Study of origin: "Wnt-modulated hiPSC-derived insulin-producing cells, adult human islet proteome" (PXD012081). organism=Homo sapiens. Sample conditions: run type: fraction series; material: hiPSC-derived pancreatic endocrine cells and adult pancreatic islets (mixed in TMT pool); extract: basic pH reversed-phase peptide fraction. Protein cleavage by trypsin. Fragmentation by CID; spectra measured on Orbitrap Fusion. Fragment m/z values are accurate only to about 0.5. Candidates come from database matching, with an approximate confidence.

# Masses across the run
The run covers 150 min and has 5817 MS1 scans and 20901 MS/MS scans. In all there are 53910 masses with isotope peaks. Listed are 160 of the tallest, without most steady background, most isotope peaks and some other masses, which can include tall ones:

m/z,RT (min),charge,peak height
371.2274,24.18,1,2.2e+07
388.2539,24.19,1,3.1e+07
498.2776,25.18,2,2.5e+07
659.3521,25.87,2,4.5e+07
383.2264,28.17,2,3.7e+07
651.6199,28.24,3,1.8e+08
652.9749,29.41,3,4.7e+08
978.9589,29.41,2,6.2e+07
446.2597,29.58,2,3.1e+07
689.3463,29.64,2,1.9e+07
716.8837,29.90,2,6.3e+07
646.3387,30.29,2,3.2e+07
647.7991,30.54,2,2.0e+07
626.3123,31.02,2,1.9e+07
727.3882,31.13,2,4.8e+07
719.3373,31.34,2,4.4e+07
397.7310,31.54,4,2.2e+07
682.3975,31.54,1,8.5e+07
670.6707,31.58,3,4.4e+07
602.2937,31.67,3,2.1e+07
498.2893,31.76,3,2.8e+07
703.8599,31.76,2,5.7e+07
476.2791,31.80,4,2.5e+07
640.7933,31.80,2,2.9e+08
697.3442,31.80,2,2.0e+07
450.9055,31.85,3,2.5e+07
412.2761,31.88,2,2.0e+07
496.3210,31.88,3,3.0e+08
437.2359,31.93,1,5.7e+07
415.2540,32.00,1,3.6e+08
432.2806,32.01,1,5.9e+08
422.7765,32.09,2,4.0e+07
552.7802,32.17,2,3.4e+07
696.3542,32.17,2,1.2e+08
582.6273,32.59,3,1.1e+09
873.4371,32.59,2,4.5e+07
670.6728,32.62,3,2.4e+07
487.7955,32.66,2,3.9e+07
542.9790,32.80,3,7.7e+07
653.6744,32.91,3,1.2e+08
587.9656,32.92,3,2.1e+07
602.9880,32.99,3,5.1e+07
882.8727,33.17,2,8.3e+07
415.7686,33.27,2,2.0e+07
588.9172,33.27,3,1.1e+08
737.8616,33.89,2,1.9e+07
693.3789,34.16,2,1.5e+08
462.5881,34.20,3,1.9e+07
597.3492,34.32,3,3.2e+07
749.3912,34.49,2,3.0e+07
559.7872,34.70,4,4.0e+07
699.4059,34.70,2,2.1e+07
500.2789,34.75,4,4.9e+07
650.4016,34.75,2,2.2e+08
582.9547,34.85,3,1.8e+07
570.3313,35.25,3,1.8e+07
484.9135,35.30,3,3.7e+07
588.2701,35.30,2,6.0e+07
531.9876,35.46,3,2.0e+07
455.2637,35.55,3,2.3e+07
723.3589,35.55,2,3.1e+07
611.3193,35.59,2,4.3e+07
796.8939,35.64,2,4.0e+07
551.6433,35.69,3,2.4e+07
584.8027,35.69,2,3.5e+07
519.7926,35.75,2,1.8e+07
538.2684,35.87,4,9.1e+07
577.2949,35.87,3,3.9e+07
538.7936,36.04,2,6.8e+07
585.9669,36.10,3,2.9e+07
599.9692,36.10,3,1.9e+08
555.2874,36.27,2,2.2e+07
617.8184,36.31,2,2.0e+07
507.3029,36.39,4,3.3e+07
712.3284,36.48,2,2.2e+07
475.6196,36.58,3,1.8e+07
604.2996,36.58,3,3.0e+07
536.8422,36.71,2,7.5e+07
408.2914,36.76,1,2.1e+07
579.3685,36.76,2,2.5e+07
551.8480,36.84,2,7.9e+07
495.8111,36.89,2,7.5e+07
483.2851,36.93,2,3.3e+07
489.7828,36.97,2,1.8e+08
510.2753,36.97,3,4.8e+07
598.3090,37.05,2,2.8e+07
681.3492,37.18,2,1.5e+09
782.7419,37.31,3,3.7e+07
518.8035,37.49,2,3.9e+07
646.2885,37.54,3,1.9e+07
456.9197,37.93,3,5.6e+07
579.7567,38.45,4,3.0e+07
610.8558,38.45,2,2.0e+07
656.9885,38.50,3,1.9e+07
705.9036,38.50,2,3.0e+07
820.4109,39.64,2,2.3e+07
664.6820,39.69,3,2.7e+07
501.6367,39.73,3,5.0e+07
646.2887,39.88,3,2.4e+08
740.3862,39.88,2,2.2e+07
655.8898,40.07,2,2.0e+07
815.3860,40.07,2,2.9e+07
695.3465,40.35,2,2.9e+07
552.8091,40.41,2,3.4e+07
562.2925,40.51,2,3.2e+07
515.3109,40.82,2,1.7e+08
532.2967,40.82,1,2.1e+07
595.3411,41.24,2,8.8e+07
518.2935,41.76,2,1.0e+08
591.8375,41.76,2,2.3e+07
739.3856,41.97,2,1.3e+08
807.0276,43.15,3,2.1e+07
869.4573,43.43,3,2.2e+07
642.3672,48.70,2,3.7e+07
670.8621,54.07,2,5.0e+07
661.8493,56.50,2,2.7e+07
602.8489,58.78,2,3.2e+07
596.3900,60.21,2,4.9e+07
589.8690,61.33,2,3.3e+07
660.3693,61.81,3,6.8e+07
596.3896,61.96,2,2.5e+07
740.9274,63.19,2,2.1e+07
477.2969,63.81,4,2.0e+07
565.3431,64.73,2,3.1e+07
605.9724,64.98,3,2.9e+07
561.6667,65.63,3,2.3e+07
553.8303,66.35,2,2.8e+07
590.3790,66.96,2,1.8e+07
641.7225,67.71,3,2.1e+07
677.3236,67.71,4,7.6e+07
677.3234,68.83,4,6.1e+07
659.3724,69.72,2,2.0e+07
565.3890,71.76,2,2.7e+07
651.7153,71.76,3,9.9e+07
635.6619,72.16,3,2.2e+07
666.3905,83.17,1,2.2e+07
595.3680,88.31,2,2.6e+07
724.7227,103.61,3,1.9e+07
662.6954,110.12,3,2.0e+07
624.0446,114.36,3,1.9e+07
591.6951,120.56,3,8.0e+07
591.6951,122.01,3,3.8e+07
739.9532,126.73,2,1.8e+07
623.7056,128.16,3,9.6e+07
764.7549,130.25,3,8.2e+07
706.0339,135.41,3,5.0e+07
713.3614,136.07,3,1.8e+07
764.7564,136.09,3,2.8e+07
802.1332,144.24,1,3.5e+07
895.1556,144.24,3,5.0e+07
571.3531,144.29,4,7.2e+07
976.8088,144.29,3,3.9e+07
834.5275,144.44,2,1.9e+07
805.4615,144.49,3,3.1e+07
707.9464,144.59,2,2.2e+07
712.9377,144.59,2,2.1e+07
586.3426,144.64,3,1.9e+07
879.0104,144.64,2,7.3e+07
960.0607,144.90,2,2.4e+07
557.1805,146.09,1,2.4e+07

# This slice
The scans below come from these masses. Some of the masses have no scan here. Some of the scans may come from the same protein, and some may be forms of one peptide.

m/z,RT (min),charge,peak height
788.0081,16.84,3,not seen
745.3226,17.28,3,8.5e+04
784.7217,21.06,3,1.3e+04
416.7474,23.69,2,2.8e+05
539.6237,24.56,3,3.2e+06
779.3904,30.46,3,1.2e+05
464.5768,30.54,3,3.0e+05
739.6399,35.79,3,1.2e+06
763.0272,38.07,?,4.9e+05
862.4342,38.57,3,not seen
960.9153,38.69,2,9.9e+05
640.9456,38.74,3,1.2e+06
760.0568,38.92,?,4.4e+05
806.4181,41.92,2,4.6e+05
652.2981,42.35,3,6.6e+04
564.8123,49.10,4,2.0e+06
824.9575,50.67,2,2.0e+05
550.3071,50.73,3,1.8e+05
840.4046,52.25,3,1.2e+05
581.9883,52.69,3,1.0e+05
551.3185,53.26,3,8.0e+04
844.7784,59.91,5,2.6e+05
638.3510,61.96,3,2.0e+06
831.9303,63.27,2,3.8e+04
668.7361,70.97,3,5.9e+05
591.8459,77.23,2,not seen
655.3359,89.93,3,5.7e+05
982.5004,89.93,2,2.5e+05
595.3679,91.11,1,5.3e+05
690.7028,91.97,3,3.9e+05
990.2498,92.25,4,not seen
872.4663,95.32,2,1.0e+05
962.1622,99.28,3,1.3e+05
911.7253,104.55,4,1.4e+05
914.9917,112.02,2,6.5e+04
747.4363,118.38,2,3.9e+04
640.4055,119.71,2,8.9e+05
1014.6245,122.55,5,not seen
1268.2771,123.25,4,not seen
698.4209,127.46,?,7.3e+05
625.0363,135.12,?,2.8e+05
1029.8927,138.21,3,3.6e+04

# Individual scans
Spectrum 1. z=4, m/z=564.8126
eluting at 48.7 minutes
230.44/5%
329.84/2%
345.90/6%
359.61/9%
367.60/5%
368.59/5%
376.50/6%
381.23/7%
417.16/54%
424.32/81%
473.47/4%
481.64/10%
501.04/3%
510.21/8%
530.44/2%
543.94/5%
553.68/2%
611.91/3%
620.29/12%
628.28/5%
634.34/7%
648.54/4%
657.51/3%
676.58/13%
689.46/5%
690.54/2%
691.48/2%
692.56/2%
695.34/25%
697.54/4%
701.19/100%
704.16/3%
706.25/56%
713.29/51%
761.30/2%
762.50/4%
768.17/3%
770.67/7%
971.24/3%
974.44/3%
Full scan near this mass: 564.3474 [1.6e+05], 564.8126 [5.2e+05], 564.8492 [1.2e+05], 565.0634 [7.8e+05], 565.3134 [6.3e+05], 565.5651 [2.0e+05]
Interpretation: [TMT6plex]-MRAEDGENYDIK[TMT6plex]K[TMT6plex] - very high, 99%
From: Tubulin-specific chaperone A (TBCA, O75347)
Peaks accounted for: b10^2 = 706.25; b5^2 = 417.16; y8^2 = 713.29; y6^2 = 620.29; y4^2 = 481.64; b4^2 = 359.61; y9^2 = 770.67; b9^2 = 648.54; b11^2 = 762.50

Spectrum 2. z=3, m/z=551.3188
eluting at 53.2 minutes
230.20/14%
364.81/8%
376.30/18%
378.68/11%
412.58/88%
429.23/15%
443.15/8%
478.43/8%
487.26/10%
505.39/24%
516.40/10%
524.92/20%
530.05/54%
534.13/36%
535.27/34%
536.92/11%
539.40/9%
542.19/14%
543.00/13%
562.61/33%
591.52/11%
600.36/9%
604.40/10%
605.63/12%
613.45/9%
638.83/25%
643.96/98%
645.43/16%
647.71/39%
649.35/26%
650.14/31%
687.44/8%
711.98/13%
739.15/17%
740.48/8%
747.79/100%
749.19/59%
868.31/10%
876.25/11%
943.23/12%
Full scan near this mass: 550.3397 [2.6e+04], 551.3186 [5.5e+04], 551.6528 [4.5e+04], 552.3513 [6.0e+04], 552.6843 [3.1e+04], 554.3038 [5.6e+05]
Interpretation: [TMT6plex]-EQLREYVEK[TMT6plex] - very high, 99%
From: Symplekin (SYMPK, Q92797)
Peaks accounted for: y8^2 = 647.71; y2 = 505.39; b6^2 = 524.92; y1 = 376.30; b4^2 = 378.68; b2 = 487.26; y3 = 604.40; b3 = 600.36; b5^2 = 443.15

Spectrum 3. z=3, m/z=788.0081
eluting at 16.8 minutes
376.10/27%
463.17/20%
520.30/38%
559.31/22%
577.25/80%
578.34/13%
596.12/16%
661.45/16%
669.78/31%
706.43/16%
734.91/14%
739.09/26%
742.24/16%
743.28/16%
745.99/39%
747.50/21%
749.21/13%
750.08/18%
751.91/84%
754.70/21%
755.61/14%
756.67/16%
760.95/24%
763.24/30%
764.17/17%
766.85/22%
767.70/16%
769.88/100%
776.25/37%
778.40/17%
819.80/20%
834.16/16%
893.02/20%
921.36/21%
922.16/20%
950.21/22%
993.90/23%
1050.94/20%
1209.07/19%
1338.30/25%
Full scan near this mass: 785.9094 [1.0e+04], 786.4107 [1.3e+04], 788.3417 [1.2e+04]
Interpretation: [TMT6plex]-QDC[Carbamidomethyl]SNGC[Carbamidomethyl]SAEC[Carbamidomethyl]TGEGGSK[TMT6plex] - very high, 99%
From: a variant or close relative of Branched-chain-amino-acid aminotransferase, cytosolic (BCAT1, P54687)
Peaks accounted for: y4 or y9^2 = 577.25; y3 = 520.30; b10^2 = 669.78; y6 = 763.24; y1 = 376.10; b10 = 1338.30; b17^2 or y17-H2O^2 = 993.90; b16^2 = 950.21; b14^2 = 893.02; b13-H2O^2 = 819.80; y2 = 463.17; b11^2 = 750.08; y6+i = 764.17; b5 = 834.16; y5 = 706.43; b9-H2O^2 = 596.12

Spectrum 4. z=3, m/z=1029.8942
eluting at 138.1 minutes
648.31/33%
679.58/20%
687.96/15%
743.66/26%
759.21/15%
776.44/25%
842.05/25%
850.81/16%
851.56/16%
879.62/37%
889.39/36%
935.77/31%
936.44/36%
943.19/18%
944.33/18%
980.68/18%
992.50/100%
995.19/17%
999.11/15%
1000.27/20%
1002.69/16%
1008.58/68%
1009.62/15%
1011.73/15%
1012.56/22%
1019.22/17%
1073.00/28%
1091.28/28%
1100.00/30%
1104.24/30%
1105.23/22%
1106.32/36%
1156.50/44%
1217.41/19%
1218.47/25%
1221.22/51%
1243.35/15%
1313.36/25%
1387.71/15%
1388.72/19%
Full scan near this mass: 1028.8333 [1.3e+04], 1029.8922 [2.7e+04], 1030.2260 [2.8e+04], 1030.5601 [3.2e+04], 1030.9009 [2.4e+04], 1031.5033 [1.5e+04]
Interpretation: [TMT6plex]-SQGLSQLYHNQSQGLLSQLQGQSK[TMT6plex] - very high, 99%
From: Eukaryotic translation initiation factor 4 gamma 2 (EIF4G2, P78344)
Peaks accounted for: b16^2 = 992.50; b19^2 = 1156.50; b14^2 = 879.62; b8 = 1106.32; y6 = 889.39; b15^2 = 936.44; y4 = 648.31; b18^2 = 1100.00; y8 = 1104.24; y17^2 = 1073.00; y5 = 776.44; y8+i = 1105.23; y9 = 1217.41; b7 = 943.19; b13^2 = 850.81; b9 = 1243.35; y5-NH3 = 759.21; y11 = 1387.71

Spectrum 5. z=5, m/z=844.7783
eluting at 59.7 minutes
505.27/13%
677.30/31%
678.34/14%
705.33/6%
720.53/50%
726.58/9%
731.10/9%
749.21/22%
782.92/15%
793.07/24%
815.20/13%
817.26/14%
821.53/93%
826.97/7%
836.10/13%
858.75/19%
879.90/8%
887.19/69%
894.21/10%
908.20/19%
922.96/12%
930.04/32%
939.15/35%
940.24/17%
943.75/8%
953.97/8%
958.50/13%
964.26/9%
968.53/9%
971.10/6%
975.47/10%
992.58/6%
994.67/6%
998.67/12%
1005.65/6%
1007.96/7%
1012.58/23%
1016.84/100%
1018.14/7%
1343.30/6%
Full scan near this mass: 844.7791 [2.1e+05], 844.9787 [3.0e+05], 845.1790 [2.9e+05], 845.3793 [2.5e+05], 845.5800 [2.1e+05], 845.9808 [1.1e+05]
Interpretation: [TMT6plex]-C[Carbamidomethyl]DGDFDC[Carbamidomethyl]EDRTDEANC[Carbamidomethyl]PTK[TMT6plex]RPEEVC[Carbamidomethyl]GPTQFR - high, 90%
From: Basement membrane-specific heparan sulfate proteoglycan core protein (HSPG2, P98160)
Peaks accounted for: b6 = 939.15; b4 = 677.30; b12^2 = 858.75; b6+i = 940.24; b4+i = 678.34; b14^2 = 958.50; b2 = 505.27; b13^2 = 922.96; y8 = 964.26; y16^3 = 731.10; y6 = 705.33; b9 = 1343.30

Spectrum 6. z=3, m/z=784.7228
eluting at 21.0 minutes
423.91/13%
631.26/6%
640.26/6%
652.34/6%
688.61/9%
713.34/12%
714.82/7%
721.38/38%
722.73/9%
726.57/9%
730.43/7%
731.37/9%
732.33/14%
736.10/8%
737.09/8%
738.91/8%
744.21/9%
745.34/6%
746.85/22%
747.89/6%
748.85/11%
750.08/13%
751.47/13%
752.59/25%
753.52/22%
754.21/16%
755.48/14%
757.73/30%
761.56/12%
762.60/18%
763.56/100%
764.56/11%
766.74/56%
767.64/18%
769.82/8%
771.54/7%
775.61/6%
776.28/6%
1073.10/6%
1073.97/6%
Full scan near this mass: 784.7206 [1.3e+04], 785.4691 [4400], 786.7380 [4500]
Interpretation: not identified

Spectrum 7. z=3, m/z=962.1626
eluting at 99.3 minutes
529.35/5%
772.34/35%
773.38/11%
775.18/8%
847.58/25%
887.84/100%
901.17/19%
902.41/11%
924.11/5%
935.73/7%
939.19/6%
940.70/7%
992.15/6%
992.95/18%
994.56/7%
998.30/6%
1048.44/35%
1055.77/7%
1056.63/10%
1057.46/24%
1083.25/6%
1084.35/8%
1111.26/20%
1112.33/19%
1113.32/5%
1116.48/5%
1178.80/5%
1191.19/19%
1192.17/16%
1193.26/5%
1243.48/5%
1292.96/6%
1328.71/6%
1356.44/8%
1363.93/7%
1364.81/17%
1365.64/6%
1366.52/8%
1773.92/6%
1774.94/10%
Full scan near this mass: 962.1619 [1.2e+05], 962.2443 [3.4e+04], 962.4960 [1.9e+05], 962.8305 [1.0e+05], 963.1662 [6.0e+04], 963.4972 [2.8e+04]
Interpretation: [TMT6plex]-AVEQDEPIPQK[TMT6plex]PQSAFYYC[Carbamidomethyl]R - very high, 99%
From: Ral GTPase-activating protein subunit alpha-1 (RALGAPA1, Q6GYQ0)
Peaks accounted for: y12^2 = 887.84; y15-NH3^2 or y15-H2O^2 = 1048.44; b5 = 772.34; b11^2 = 847.58; y15^2 = 1057.46; b8 = 1111.26; y9 = 1191.19; b6 = 901.17; y14^2 = 992.95; y9+i = 1192.17; b5+i = 773.38; y10^2 = 775.18; b7 = 998.30; y19^2 = 1292.96; a8 = 1083.25; y17^2 = 1178.80; y18^2 = 1243.48

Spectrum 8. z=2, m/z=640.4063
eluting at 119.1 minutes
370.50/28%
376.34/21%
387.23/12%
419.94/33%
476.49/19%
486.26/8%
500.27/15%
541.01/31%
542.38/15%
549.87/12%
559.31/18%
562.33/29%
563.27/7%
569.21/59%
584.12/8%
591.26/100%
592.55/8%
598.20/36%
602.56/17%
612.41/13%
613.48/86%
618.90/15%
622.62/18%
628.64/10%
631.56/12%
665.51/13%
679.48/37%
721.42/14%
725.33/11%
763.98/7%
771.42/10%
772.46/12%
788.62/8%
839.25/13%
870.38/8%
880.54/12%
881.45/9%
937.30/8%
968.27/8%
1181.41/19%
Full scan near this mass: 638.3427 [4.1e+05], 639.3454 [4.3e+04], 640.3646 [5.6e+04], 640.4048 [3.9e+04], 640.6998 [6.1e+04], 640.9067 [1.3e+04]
Interpretation: [TMT6plex]-ITDVFVK[TMT6plex] - high, 90%
From: Protein NDNF (NDNF, Q8TB73)
Peaks accounted for: y1 = 376.34; b3 = 559.31; y3 = 622.62; y4 = 721.42; precursor-H2O^2 = 631.56

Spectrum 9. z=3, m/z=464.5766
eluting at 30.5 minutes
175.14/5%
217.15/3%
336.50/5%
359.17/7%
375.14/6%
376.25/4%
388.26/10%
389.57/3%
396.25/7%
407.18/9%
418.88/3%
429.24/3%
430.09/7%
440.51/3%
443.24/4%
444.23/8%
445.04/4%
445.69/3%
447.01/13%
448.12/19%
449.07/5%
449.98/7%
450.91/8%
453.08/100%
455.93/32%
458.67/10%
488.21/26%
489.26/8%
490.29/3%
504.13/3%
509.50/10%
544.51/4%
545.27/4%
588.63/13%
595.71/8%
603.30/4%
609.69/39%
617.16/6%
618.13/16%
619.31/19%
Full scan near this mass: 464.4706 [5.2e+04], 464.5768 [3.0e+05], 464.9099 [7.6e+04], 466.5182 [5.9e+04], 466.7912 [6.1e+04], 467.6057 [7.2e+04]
Interpretation: [TMT6plex]-EEMRLEAER - very high, 99%
From: Caldesmon (CALD1, Q05682)
Peaks accounted for: y7^2 = 453.08; b8^2 = 609.69; b2 = 488.21; b3 = 619.31; b4^2 = 388.26; b6^2 = 509.50; precursor-H2O^3 = 458.67; b2+i = 489.26; b1 = 359.17; y3 = 375.14; y1 = 175.14; y4 = 504.13

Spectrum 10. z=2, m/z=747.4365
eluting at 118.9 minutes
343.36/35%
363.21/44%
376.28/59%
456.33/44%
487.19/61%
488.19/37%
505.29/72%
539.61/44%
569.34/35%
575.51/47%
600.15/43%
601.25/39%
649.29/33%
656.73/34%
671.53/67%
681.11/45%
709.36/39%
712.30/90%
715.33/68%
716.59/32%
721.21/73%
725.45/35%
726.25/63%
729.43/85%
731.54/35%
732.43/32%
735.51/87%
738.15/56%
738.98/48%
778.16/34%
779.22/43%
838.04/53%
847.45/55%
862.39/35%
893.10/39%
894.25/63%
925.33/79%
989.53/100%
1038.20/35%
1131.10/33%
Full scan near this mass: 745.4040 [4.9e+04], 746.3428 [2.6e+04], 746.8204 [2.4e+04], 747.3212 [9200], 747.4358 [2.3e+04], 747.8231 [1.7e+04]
Interpretation: [TMT6plex]-LLLSSMDEK[TMT6plex] - very high, 99%
From: Integrin alpha-9 (ITGA9, Q13797)
Peaks accounted for: b7 = 989.53; y6 = 925.33; y2 = 505.29; y1 = 376.28; b2 = 456.33; b5-H2O = 725.45; b1 = 343.36; b3 = 569.34

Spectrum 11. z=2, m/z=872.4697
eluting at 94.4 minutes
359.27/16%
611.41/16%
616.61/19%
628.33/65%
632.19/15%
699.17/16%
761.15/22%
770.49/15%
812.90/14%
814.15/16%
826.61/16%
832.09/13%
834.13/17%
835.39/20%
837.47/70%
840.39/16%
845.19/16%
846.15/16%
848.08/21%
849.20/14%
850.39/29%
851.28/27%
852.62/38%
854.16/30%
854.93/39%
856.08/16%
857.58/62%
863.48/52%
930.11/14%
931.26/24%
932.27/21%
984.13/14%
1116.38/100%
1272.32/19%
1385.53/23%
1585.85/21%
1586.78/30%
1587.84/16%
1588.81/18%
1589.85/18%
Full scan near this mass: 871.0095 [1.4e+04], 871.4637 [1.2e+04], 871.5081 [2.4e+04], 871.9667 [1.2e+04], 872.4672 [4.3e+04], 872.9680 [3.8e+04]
Interpretation: [TMT6plex]-ELC[Carbamidomethyl]QGLGQ[Deamidated]PGSVLR - low, 45% / [TMT6plex]-ELC[Carbamidomethyl]Q[Deamidated]GLGQPGSVLR - very low, 5%
From: Ribonuclease inhibitor (RNH1, P13489), if the peptide is right
Fragments explained for the first candidate: b8 = 1116.38; y6 = 628.33; precursor-H2O^2 = 863.48; y13 = 1385.53; y12 = 1272.32; y8 = 814.15; b1 = 359.27; b3 = 632.19; b6 = 930.11

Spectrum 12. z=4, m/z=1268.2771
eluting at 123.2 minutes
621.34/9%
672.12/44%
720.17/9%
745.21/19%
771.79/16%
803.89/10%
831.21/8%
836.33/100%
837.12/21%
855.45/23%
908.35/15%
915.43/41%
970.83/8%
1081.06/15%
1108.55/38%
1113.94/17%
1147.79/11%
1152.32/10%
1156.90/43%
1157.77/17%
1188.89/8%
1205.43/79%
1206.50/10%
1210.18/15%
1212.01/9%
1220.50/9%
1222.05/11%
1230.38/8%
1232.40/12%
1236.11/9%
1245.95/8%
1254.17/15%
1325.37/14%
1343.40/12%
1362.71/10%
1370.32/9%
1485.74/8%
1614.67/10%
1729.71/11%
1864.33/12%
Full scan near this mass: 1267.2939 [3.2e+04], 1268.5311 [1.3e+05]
Interpretation: [TMT6plex]-DYLC[Carbamidomethyl]DGQEDC[Carbamidomethyl]EDGSDELDC[Carbamidomethyl]GPPPPC[Carbamidomethyl]EPNEFPC[Carbamidomethyl]GNGHC[Carbamidomethyl]ALK[TMT6plex] selected as M+1 - high, 90%
From: Basement membrane-specific heparan sulfate proteoglycan core protein (HSPG2, P98160)
Peaks accounted for: y20^3 = 836.33; y19^2 = 1205.43; y10^2 = 672.12; y18^2 = 1156.90; y14^2 = 915.43; y17^2 = 1108.55; y21^3 = 855.45; y11^2 = 745.21; y28^3 = 1113.94; y20^2 = 1254.17; b7 = 1081.06; b8 = 1210.18; b9 = 1325.37; b30^2 or y31-NH3^2 = 1864.33; y22^2 = 1362.71; y29^3 = 1152.32; b3 = 621.34; y4 = 720.17

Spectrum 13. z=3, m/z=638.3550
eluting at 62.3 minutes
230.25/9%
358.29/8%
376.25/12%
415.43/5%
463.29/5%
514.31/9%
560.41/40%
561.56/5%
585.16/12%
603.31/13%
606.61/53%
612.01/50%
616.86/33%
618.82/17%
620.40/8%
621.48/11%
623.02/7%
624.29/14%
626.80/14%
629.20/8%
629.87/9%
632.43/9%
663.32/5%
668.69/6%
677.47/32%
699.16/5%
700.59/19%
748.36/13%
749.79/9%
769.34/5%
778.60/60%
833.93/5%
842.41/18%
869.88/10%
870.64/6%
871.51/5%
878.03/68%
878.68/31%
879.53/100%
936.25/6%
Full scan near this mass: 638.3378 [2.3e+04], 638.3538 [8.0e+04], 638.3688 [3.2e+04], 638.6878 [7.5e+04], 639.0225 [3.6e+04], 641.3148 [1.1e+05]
Interpretation: [TMT6plex]-QGVYAMGFNRPSK[TMT6plex] - very high, 99%
From: ATP-dependent RNA helicase DDX19A (DDX19A, Q9NUU7) (or a close relative)
Peaks accounted for: b6 = 879.53; y12^2 = 778.60; y3 = 560.41; b4 or b10^2 = 677.47; y10^2 = 700.59; y9^2 = 618.82; b5 = 748.36; y1 = 376.25; b3 = 514.31; y11^2 = 749.79; precursor-H2O^3 = 632.43; y2 = 463.29; y3+i = 561.56; b2 = 415.43

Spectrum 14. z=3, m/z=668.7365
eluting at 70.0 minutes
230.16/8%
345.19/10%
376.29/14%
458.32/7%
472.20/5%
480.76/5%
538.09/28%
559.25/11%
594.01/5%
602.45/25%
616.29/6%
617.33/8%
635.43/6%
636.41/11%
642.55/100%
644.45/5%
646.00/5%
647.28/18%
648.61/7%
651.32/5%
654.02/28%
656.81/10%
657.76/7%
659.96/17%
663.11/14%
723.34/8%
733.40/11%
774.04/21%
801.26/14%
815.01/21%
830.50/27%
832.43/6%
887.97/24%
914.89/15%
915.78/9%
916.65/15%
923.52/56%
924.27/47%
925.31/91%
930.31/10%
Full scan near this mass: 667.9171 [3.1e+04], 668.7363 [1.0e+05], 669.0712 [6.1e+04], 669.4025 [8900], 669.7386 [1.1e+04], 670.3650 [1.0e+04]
Interpretation: [TMT6plex]-DLTLEENQVK[TMT6plex]K[TMT6plex] - very high, 99%
From: Structural maintenance of chromosomes protein 1A (SMC1A, Q14683)
Peaks accounted for: y5^2 = 538.09; y10^2 = 830.50; y6^2 = 602.45; y9^2 = 774.04; b10^2 = 815.01; b5 = 801.26; y1 = 376.29; b9^2 = 636.41; y2 = 733.40; b3 = 559.25; b1 = 345.19; b6 = 930.31; y8^2 = 723.34; b2 = 458.32; y3 = 832.43; y4^2 = 480.76

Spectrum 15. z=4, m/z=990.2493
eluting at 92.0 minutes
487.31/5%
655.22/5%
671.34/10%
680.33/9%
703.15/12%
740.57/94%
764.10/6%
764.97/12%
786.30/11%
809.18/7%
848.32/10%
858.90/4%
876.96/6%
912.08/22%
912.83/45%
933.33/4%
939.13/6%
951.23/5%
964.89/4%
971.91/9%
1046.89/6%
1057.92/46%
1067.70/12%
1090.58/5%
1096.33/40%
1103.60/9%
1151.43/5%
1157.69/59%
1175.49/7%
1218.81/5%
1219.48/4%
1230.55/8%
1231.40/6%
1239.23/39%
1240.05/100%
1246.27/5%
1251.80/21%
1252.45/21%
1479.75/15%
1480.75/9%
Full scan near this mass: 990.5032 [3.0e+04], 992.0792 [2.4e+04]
Interpretation: [TMT6plex]-DRAEEPMATEPAPAGAPGDLGSQPPAAK[TMT6plex]DPSPSVQG selected as M+1 - high, 90%
From: Clustered mitochondria protein homolog (CLUH, O75153)
Peaks accounted for: b23^2 = 1240.05; y13^2 = 740.57; b31^3 = 1157.69; b28^3 = 1057.92; b16^2 = 912.83; b29^3 = 1096.33; y13 = 1479.75; y20^2 = 1067.70; y8 = 786.30; y7 = 671.34; b14^2 or y15^2 = 848.32; y13+i = 1480.75; b10^2 = 680.33; b9 = 1230.55; b22^2 = 1175.49; b9+i = 1231.40; b19^2 = 1046.89; y5 = 487.31

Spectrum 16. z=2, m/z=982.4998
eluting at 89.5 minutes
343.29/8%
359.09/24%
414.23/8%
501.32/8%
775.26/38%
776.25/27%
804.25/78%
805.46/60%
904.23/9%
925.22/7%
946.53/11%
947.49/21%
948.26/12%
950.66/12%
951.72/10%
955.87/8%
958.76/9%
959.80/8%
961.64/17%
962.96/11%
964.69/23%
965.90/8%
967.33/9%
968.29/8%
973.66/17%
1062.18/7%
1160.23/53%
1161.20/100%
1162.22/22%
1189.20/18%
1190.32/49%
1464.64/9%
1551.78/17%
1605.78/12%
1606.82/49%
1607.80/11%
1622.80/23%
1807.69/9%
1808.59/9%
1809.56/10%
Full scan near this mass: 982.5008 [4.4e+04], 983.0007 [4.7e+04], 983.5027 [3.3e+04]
Interpretation: [TMT6plex]-LASSTDGSLQPFGDSPR - high, 90%
From: Glypican-2 (GPC2, Q8N158)
Peaks accounted for: b6 = 804.25; y11 = 1160.23; y7 = 775.26; y3 = 359.09; precursor-H2O^2 = 973.66; b14 = 1605.78; b3 = 501.32; b1 = 343.29; b2 = 414.23

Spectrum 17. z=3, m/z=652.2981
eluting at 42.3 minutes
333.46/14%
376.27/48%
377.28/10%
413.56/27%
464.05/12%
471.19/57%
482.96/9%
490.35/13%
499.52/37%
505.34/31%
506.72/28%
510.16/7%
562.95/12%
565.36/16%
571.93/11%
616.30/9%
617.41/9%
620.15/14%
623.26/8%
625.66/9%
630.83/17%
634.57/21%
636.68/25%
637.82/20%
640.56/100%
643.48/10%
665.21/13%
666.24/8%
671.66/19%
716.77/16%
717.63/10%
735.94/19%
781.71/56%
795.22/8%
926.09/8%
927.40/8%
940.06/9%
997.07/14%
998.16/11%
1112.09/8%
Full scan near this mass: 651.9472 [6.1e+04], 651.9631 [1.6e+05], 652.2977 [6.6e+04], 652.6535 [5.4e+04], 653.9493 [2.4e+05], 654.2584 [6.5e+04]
Interpretation: [TMT6plex]-VC[Carbamidomethyl]DQC[Carbamidomethyl]YSYC[Carbamidomethyl]NK[TMT6plex] - low, 60%
From: Zinc finger FYVE domain-containing protein 26 (ZFYVE26, Q68DK2), if the peptide is right
Peaks accounted for: b2-H2O = 471.19; b10-H2O^2 = 781.71; y1 = 376.27; y2 = 490.35; b7-H2O^2 = 562.95; b7^2 = 571.93; y1+i = 377.28

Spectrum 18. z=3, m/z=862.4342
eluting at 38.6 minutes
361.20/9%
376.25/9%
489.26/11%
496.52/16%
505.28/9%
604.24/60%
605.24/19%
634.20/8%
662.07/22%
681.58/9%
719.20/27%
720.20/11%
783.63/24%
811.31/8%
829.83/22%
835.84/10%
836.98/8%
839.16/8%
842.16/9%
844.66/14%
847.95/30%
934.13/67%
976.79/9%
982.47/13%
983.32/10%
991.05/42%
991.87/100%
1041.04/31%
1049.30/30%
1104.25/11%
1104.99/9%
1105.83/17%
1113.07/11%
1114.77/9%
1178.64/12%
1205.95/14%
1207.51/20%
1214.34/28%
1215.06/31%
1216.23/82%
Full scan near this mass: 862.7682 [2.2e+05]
Interpretation: [TMT6plex]-MQN[Deamidated]DTAENETTEK[TMT6plex]EEK[TMT6plex] - high, 95%
From: Caldesmon (CALD1, Q05682)
Peaks accounted for: y13^2 or y4 = 991.87; y12^2 = 934.13; b3 = 604.24; b14^2 = 1041.04; y14^2 = 1049.30; y10^2 = 847.95; b4 = 719.20; y9^2 = 783.63; y7^2 = 662.07; b3+i = 605.24; b15^2 = 1105.83; y4^2 = 496.52; y13-H2O^2 = 982.47; b2 = 489.26; b4+i = 720.20; y15^2 = 1113.07; b1 = 361.20; y2 = 505.28; b13^2 = 976.79; y1 = 376.25; y3 = 634.20

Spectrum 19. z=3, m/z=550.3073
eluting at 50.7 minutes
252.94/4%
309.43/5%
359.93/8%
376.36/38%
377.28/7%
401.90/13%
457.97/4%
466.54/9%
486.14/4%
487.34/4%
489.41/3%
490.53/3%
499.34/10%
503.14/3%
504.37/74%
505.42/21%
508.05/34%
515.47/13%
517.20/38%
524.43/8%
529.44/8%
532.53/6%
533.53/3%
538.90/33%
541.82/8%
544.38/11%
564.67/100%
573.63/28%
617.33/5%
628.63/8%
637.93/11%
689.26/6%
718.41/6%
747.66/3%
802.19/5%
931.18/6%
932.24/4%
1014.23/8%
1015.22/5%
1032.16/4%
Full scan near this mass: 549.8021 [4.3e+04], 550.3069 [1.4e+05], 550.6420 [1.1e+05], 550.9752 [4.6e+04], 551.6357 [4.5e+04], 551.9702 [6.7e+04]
Interpretation: [TMT6plex]-C[Carbamidomethyl]QGNLETLQK[TMT6plex] - very high, 99%
From: General transcription and DNA repair factor IIH helicase subunit XPD (ERCC2, P18074)
Peaks accounted for: b8-H2O^2 = 564.67; y2 = 504.37; b7^2 = 517.20; y1 = 376.36; b7-H2O^2 = 508.05; b8^2 = 573.63; y2+i = 505.42; b5^2 = 401.90; precursor-H2O^3 = 544.38; b6^2 = 466.54; y4^2 = 359.93; y1+i = 377.28; b4 = 689.26; y4 = 718.41; y3 = 617.33; b5 = 802.19; y2-NH3 = 487.34

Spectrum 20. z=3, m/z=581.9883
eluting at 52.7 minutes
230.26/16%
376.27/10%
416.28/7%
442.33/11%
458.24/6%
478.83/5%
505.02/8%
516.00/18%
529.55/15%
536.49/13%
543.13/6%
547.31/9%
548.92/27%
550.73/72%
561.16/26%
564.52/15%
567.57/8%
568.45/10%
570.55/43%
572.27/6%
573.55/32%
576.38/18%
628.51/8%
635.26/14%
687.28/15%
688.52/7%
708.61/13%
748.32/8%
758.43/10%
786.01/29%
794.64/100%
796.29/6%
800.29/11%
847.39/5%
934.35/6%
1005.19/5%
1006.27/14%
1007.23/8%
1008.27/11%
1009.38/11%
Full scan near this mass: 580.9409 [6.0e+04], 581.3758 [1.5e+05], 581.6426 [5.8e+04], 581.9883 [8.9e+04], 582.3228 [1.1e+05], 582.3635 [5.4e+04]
Interpretation: [TMT6plex]-VLMNLQNNEAGRR - very high, 99%
From: Protein Wnt-5b (WNT5B, Q9H1J7)
Peaks accounted for: b3 = 573.55; y4^2 = 230.26; b4 = 687.28; y9^2 = 529.55; y12^2 = 708.61; b2 = 442.33; b5 = 800.29

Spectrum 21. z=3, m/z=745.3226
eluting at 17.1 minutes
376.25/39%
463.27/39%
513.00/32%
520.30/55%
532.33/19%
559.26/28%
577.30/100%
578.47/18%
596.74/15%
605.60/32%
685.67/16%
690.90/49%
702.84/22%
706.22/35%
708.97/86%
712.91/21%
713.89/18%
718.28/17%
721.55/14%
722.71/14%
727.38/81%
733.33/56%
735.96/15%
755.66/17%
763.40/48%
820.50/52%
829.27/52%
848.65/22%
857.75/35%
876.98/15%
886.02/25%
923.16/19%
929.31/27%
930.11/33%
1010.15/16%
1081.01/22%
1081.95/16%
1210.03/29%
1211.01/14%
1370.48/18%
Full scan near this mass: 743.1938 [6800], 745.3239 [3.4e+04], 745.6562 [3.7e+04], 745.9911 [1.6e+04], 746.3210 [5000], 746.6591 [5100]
Against scan 3, the neutral mass is about 128.06 Da lighter. The peaks in common include that scan's y1, y2, y3 and y6. Moved by the same mass, divided by the ion's charge: scan 3's b5 to 706.22 (b4 here), b10^2 to 605.60 (b9^2 here), b11^2 to 685.67 (b10^2 here), b14^2 to 829.27 (b13^2 here).
Interpretation: [TMT6plex]-DC[Carbamidomethyl]SNGC[Carbamidomethyl]SAEC[Carbamidomethyl]TGEGGSK[TMT6plex] - very high, 99%
From: Branched-chain-amino-acid aminotransferase, cytosolic (BCAT1, P54687)
Peaks accounted for: y4 = 577.30; b11-H2O^2 or y12-H2O^2 = 727.38; y3 = 520.30; b13-H2O^2 = 820.50; b13^2 = 829.27; y6 = 763.40; y1 = 376.25; y2 = 463.27; b14^2 = 857.75; b4 = 706.22; b16^2 = 930.11; b9^2 = 605.60; y8^2 = 513.00; y4-H2O = 559.26; b8-H2O^2 = 532.33; y4+i = 578.47; b10 = 1370.48; b12-H2O^2 or y13-H2O^2 = 755.66; b10^2 = 685.67; b9-H2O^2 = 596.74

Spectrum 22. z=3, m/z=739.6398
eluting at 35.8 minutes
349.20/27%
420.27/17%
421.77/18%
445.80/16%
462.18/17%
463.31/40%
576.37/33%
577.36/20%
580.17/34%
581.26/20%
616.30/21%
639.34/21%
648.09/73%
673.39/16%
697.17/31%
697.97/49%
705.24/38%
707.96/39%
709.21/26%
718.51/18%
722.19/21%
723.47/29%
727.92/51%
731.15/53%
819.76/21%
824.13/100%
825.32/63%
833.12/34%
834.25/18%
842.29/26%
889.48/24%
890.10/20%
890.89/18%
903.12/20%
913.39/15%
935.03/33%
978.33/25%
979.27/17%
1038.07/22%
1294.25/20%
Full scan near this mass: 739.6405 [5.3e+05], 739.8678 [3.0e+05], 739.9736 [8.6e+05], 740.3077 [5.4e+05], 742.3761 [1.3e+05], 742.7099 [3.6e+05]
Interpretation: [TMT6plex]-LSADGC[Carbamidomethyl]GC[Carbamidomethyl]EDVDEC[Carbamidomethyl]ASSR - very high, 99%
From: Multiple epidermal growth factor-like domains protein 6 (MEGF6, O75095)
Peaks accounted for: y7 = 824.13; b10^2 = 648.09; y7+i = 825.32; b6 = 833.12; y5 = 580.17; b15^2 = 935.03; b11^2 = 697.17; y3 = 349.20; b16^2 = 978.33; b4 = 616.30; b13^2 = 819.76; b7 or b14-H2O^2 = 890.10; b10 = 1294.25; b6+i = 834.25; y8^2 = 462.18; y4 = 420.27; b7^2 = 445.80; b5 = 673.39

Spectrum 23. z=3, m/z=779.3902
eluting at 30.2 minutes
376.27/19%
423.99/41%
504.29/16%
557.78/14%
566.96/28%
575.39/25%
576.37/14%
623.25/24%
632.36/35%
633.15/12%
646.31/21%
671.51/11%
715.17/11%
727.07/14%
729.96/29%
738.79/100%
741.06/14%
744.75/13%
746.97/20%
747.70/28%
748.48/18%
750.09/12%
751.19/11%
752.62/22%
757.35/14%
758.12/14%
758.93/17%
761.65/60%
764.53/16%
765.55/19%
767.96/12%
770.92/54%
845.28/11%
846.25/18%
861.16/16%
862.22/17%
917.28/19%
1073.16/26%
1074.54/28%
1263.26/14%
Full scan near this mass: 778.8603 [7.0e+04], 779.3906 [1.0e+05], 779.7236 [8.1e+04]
Interpretation: [TMT6plex]-ERN[Deamidated]TDQASMPDNTAAQK[TMT6plex] - low, 50% / [TMT6plex]-ERNTDQ[Deamidated]ASMPDNTAAQK[TMT6plex] - low, 40%
From: Myosin-9 (MYH9, P35579) (or a close relative)
Fragments explained for the first candidate: b11^2 = 738.79; b5^2 = 423.99; b9^2 = 632.36; b8^2 = 566.96; y3 = 575.39; b9-H2O^2 = 623.25; y4 or y10^2 = 646.31; y1 = 376.27; b15^2 = 917.28; b5 = 846.25; y6 = 861.16; y2 = 504.29; b8-H2O^2 = 557.78

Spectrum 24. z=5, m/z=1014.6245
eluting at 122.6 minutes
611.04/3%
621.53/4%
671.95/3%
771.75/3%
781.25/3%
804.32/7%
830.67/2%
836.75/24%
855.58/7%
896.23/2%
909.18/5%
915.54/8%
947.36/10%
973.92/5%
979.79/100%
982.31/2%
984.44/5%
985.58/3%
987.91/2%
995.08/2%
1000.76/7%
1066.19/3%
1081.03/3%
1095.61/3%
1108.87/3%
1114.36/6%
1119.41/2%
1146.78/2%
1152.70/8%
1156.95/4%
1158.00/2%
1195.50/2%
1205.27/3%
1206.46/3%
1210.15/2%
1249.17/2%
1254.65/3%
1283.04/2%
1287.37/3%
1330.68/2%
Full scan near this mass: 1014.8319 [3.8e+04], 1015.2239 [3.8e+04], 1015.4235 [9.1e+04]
Interpretation: [TMT6plex]-DYLC[Carbamidomethyl]DGQEDC[Carbamidomethyl]EDGSDELDC[Carbamidomethyl]GPPPPC[Carbamidomethyl]EPNEFPC[Carbamidomethyl]GNGHC[Carbamidomethyl]ALK[TMT6plex] - very high, 98%
From: Basement membrane-specific heparan sulfate proteoglycan core protein (HSPG2, P98160)
Peaks accounted for: y15^2 = 979.79; y20^3 = 836.75; y23^3 = 947.36; y14^2 = 915.54; b3 = 621.53; b4 = 781.25; y10^2 = 671.95

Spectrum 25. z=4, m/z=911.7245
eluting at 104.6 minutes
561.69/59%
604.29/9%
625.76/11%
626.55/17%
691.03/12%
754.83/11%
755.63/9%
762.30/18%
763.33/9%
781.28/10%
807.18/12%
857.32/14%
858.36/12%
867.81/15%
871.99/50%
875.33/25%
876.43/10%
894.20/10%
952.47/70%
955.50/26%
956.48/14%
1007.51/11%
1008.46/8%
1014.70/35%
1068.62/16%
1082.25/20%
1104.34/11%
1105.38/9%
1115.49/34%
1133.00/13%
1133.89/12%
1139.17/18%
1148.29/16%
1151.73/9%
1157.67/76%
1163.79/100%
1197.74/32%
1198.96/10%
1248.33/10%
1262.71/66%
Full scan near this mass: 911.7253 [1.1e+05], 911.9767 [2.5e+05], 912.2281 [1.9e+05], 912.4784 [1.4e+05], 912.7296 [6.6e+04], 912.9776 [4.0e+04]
Interpretation: [TMT6plex]-ASSEGTIPQVQREEPAPEEEEPLLLQRPER - high, 90%
From: U3 small nucleolar RNA-associated protein 14 homolog A (UTP14A, Q9BVJ6)
Peaks accounted for: b29^3 = 1157.67; y16^2 = 952.47; y9^2 = 561.69; y29^3 = 1115.49; b20^2 = 1197.74; b16^2 = 955.50; b7 = 875.33; b6 = 762.30; b18^2 = 1068.62; b19^2 = 1133.00; b13^2 = 807.18; y8-NH3 or y17-H2O^2 = 1007.51; b7+i = 876.43; b6+i = 763.33; b4 = 604.29

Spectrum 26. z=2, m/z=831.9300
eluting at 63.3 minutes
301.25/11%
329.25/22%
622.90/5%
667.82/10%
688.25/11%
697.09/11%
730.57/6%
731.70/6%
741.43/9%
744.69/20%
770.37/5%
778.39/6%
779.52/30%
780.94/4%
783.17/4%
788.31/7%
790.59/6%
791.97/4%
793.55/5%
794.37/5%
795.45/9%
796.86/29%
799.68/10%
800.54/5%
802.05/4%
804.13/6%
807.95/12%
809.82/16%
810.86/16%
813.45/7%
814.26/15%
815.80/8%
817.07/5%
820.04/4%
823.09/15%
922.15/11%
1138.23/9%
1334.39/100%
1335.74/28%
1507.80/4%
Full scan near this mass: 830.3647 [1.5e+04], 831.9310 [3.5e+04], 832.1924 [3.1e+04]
Interpretation: [TMT6plex]-VPVSEGC[Carbamidomethyl]SQALMR - high, 90%
From: Glypican-2 (GPC2, Q8N158)
Peaks accounted for: y12 = 1334.39; b1 = 329.25; y8 = 922.15; a1 = 301.25; y6-NH3 = 688.25; y12^2 = 667.82; y10 = 1138.23; b5 = 741.43; a6 = 770.37

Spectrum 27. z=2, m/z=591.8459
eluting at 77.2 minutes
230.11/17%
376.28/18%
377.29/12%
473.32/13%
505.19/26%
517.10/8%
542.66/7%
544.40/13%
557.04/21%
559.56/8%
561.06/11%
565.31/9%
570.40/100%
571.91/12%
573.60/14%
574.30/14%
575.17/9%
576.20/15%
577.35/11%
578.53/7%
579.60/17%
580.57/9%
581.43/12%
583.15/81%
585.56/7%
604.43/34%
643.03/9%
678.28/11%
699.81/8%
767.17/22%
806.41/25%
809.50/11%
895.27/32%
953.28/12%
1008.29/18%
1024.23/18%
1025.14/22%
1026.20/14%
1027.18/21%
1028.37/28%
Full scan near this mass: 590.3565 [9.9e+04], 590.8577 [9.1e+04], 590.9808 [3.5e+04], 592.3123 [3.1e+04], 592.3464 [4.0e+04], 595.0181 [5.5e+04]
Interpretation: [TMT6plex]-FQVYQLR - high, 95%
From: DNA-directed RNA polymerase I subunit RPA1 (POLR1A, O95602)
Peaks accounted for: precursor-H2O^2 = 583.15; b3 = 604.43; b5 = 895.27; b2 = 505.19; y6 = 806.41; b4 = 767.17; a3 = 576.20; y5 = 678.28

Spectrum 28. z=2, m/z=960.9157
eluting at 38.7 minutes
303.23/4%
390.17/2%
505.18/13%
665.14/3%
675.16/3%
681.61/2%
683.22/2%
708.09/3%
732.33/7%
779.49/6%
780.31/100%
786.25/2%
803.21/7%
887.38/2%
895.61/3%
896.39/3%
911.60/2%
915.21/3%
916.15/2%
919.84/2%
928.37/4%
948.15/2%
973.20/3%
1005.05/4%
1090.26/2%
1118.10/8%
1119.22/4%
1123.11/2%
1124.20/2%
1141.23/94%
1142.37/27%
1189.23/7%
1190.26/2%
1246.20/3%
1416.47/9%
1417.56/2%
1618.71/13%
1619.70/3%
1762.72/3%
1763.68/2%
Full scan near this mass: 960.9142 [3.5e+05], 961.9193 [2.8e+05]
Interpretation: [TMT6plex]-C[Carbamidomethyl]DC[Carbamidomethyl]DPAGIAGPC[Carbamidomethyl]DAGR - very high, 99%
From: Laminin subunit gamma-2 (LAMC2, Q13753)
Peaks accounted for: b4 = 780.31; y12 = 1141.23; y12+i = 1142.37; b13 = 1618.71; b2 = 505.18; y14 = 1416.47; b8 = 1118.10; y8 = 803.21; y7 = 732.33; b9 = 1189.23; y3 = 303.23; b7 = 1005.05; b8+i = 1119.22; b10 = 1246.20; y10 = 973.20; b3 = 665.14; b13+i = 1619.70; y6 = 675.16; b6 = 948.15; b9+i = 1190.26; y14+i = 1417.56; b1 = 390.17; y8-NH3 = 786.25

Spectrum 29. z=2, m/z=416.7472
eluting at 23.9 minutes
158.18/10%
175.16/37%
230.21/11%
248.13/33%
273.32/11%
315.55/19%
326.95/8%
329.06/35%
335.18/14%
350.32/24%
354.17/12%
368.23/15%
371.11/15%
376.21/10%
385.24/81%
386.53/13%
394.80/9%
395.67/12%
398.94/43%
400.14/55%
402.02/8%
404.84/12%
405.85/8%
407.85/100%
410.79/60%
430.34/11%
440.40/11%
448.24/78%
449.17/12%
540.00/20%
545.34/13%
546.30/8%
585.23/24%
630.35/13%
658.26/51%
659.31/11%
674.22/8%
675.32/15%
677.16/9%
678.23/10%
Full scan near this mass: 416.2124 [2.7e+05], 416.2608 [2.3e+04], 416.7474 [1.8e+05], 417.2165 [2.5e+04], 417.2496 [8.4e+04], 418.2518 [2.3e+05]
Interpretation: none found

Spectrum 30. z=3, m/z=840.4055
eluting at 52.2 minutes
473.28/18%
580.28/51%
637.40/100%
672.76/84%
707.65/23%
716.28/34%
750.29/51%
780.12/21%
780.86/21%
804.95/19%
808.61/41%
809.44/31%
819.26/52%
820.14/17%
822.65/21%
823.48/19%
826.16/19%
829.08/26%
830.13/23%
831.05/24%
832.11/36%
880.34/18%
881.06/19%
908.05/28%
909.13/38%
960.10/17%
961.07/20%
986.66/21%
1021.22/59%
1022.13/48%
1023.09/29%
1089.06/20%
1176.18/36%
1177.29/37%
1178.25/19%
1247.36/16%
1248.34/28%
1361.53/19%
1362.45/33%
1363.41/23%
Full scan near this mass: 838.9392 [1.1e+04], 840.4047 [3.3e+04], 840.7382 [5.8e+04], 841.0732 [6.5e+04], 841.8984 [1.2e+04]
Interpretation: [TMT6plex]-N[Deamidated]GSYQGALHNASEEATEQNIR - moderate, 80% / [TMT6plex]-NGSYQ[Deamidated]GALHNASEEATEQNIR - very low, 5%
From: Ral GTPase-activating protein subunit alpha-1 (RALGAPA1, Q6GYQ0)
Fragments explained for the first candidate: b8 = 1021.22; y13^2 = 750.29; b8+i = 1022.13; y10 = 1176.18; b12^2 = 716.28; b7 = 908.05; y7 = 831.05; b17-NH3^2 or b17-H2O^2 = 986.66; b5 or b13^2 = 780.12; y9 = 1089.06; y12 = 1361.53; b15^2 = 880.34; y8 = 960.10; y11 = 1247.36

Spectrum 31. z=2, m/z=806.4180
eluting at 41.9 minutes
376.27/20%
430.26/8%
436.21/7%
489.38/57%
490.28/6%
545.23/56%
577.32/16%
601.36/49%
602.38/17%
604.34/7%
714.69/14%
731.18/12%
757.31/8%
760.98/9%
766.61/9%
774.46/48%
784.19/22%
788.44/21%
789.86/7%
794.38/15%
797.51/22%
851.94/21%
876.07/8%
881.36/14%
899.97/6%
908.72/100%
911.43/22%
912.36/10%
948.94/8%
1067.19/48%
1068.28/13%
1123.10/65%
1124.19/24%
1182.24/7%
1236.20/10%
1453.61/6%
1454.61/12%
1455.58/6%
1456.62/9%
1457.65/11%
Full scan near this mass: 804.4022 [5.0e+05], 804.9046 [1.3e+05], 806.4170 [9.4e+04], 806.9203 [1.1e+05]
Interpretation: [TMT6plex]-AEDGENYDIK[TMT6plex] - very high, 99%
From: Tubulin-specific chaperone A (TBCA, O75347)
Peaks accounted for: b8 = 1123.10; y2 = 489.38; b3 = 545.23; y7 = 1067.19; b8+i = 1124.19; precursor-H2O^2 = 797.51; y1 = 376.27; y5 = 881.36; y7+i = 1068.28; b5 = 731.18; b9 = 1236.20; b2 = 430.26; y3 = 604.34; y8 = 1182.24; y2+i = 490.28

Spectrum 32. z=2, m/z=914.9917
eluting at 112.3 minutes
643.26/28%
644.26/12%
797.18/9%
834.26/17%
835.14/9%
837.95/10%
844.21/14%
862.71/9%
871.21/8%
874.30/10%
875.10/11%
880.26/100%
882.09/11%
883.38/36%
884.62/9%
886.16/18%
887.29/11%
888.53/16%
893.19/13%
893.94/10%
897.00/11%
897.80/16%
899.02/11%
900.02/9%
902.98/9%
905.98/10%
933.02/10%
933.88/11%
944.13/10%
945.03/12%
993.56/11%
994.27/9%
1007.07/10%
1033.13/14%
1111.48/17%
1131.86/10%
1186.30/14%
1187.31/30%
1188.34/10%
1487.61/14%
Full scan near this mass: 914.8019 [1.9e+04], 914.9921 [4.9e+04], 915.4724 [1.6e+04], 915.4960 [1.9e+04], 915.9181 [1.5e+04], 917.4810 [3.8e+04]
Interpretation: [TMT6plex]-LGQDSLTPEQVAWR - low, 60%
From: B-cell CLL/lymphoma 9-like protein (BCL9L, Q86UU0), if the peptide is right
Peaks accounted for: b4 = 643.26; b4+i = 644.26; precursor-H2O^2 = 905.98

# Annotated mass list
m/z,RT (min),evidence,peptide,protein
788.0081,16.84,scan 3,[TMT6plex]-QDC[Carbamidomethyl]SNGC[Carbamidomethyl]SAEC[Carbamidomethyl]TGEGGSK[TMT6plex],a variant or close relative of BCAT1
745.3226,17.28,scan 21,[TMT6plex]-DC[Carbamidomethyl]SNGC[Carbamidomethyl]SAEC[Carbamidomethyl]TGEGGSK[TMT6plex],BCAT1
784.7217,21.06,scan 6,unknown,-
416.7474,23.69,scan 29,unknown,-
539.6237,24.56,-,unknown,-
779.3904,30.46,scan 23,[TMT6plex]-ERN[Deamidated]TDQASMPDNTAAQK[TMT6plex] (site uncertain),MYH9 (or a close relative)
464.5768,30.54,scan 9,[TMT6plex]-EEMRLEAER,CALD1
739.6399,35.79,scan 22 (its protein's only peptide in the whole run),[TMT6plex]-LSADGC[Carbamidomethyl]GC[Carbamidomethyl]EDVDEC[Carbamidomethyl]ASSR,MEGF6 (rests on one peptide)
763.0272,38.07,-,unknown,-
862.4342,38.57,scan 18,[TMT6plex]-MQN[Deamidated]DTAENETTEK[TMT6plex]EEK[TMT6plex],CALD1
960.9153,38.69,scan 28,[TMT6plex]-C[Carbamidomethyl]DC[Carbamidomethyl]DPAGIAGPC[Carbamidomethyl]DAGR,LAMC2
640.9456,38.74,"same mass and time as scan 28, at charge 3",[TMT6plex]-C[Carbamidomethyl]DC[Carbamidomethyl]DPAGIAGPC[Carbamidomethyl]DAGR,LAMC2
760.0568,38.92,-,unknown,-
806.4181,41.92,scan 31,[TMT6plex]-AEDGENYDIK[TMT6plex],TBCA
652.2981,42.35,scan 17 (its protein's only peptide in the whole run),[TMT6plex]-VC[Carbamidomethyl]DQC[Carbamidomethyl]YSYC[Carbamidomethyl]NK[TMT6plex] (uncertain),"ZFYVE26, if the peptide is right (rests on one peptide)"
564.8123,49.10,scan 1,[TMT6plex]-MRAEDGENYDIK[TMT6plex]K[TMT6plex],TBCA
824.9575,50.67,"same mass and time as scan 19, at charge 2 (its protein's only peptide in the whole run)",[TMT6plex]-C[Carbamidomethyl]QGNLETLQK[TMT6plex],ERCC2 (rests on one peptide)
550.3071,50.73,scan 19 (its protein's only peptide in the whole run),[TMT6plex]-C[Carbamidomethyl]QGNLETLQK[TMT6plex],ERCC2 (rests on one peptide)
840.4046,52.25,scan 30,[TMT6plex]-N[Deamidated]GSYQGALHNASEEATEQNIR (site uncertain),RALGAPA1
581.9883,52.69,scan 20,[TMT6plex]-VLMNLQNNEAGRR,WNT5B
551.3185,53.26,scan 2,[TMT6plex]-EQLREYVEK[TMT6plex],SYMPK
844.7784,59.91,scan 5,[TMT6plex]-C[Carbamidomethyl]DGDFDC[Carbamidomethyl]EDRTDEANC[Carbamidomethyl]PTK[TMT6plex]RPEEVC[Carbamidomethyl]GPTQFR,HSPG2
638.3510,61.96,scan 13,[TMT6plex]-QGVYAMGFNRPSK[TMT6plex],DDX19A (or a close relative)
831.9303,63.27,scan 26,[TMT6plex]-VPVSEGC[Carbamidomethyl]SQALMR,GPC2
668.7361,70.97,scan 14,[TMT6plex]-DLTLEENQVK[TMT6plex]K[TMT6plex],SMC1A
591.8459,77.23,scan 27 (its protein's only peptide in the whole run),[TMT6plex]-FQVYQLR,POLR1A (rests on one peptide)
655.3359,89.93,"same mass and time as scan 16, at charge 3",[TMT6plex]-LASSTDGSLQPFGDSPR,GPC2
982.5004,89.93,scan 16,[TMT6plex]-LASSTDGSLQPFGDSPR,GPC2
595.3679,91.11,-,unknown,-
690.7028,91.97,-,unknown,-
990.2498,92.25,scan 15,[TMT6plex]-DRAEEPMATEPAPAGAPGDLGSQPPAAK[TMT6plex]DPSPSVQG selected as M+1,CLUH
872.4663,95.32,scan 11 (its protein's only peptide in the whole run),[TMT6plex]-ELC[Carbamidomethyl]QGLGQ[Deamidated]PGSVLR (only a guess),"RNH1, if the peptide is right (rests on one peptide)"
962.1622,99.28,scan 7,[TMT6plex]-AVEQDEPIPQK[TMT6plex]PQSAFYYC[Carbamidomethyl]R,RALGAPA1
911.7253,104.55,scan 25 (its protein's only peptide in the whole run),[TMT6plex]-ASSEGTIPQVQREEPAPEEEEPLLLQRPER,UTP14A (rests on one peptide)
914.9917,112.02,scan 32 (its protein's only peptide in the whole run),[TMT6plex]-LGQDSLTPEQVAWR (uncertain),"BCL9L, if the peptide is right (rests on one peptide)"
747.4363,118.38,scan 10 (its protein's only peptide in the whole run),[TMT6plex]-LLLSSMDEK[TMT6plex],ITGA9 (rests on one peptide)
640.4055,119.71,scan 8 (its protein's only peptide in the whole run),[TMT6plex]-ITDVFVK[TMT6plex],NDNF (rests on one peptide)
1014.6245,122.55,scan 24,[TMT6plex]-DYLC[Carbamidomethyl]DGQEDC[Carbamidomethyl]EDGSDELDC[Carbamidomethyl]GPPPPC[Carbamidomethyl]EPNEFPC[Carbamidomethyl]GNGHC[Carbamidomethyl]ALK[TMT6plex],HSPG2
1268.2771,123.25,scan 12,[TMT6plex]-DYLC[Carbamidomethyl]DGQEDC[Carbamidomethyl]EDGSDELDC[Carbamidomethyl]GPPPPC[Carbamidomethyl]EPNEFPC[Carbamidomethyl]GNGHC[Carbamidomethyl]ALK[TMT6plex] selected as M+1,HSPG2
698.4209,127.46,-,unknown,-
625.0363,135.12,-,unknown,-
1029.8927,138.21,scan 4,[TMT6plex]-SQGLSQLYHNQSQGLLSQLQGQSK[TMT6plex],EIF4G2

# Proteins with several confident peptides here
- Scans 1 and 31: 2 peptides of Tubulin-specific chaperone A (TBCA, O75347). These scans cover residues 40-52 of its 108 residues.
- Scans 3 and 21: 2 peptides of Branched-chain-amino-acid aminotransferase, cytosolic (BCAT1, P54687) or of its close relatives.
- Scans 5, 12 and 24: 2 peptides of Basement membrane-specific heparan sulfate proteoglycan core protein (HSPG2, P98160). These scans cover residues 301-340 and 344-374 of its 4391 residues.
- Scans 7 and 30: 2 peptides of Ral GTPase-activating protein subunit alpha-1 (RALGAPA1, Q6GYQ0). These scans cover residues 501-521 and 1747-1766 of its 2036 residues.
- Scans 9 and 18: 2 peptides of Caldesmon (CALD1, Q05682). These scans cover residues 16-24 and 137-152 of its 793 residues.
- Scans 16 and 26: 2 peptides of Glypican-2 (GPC2, Q8N158). These scans cover residues 195-211 and 244-256 of its 579 residues.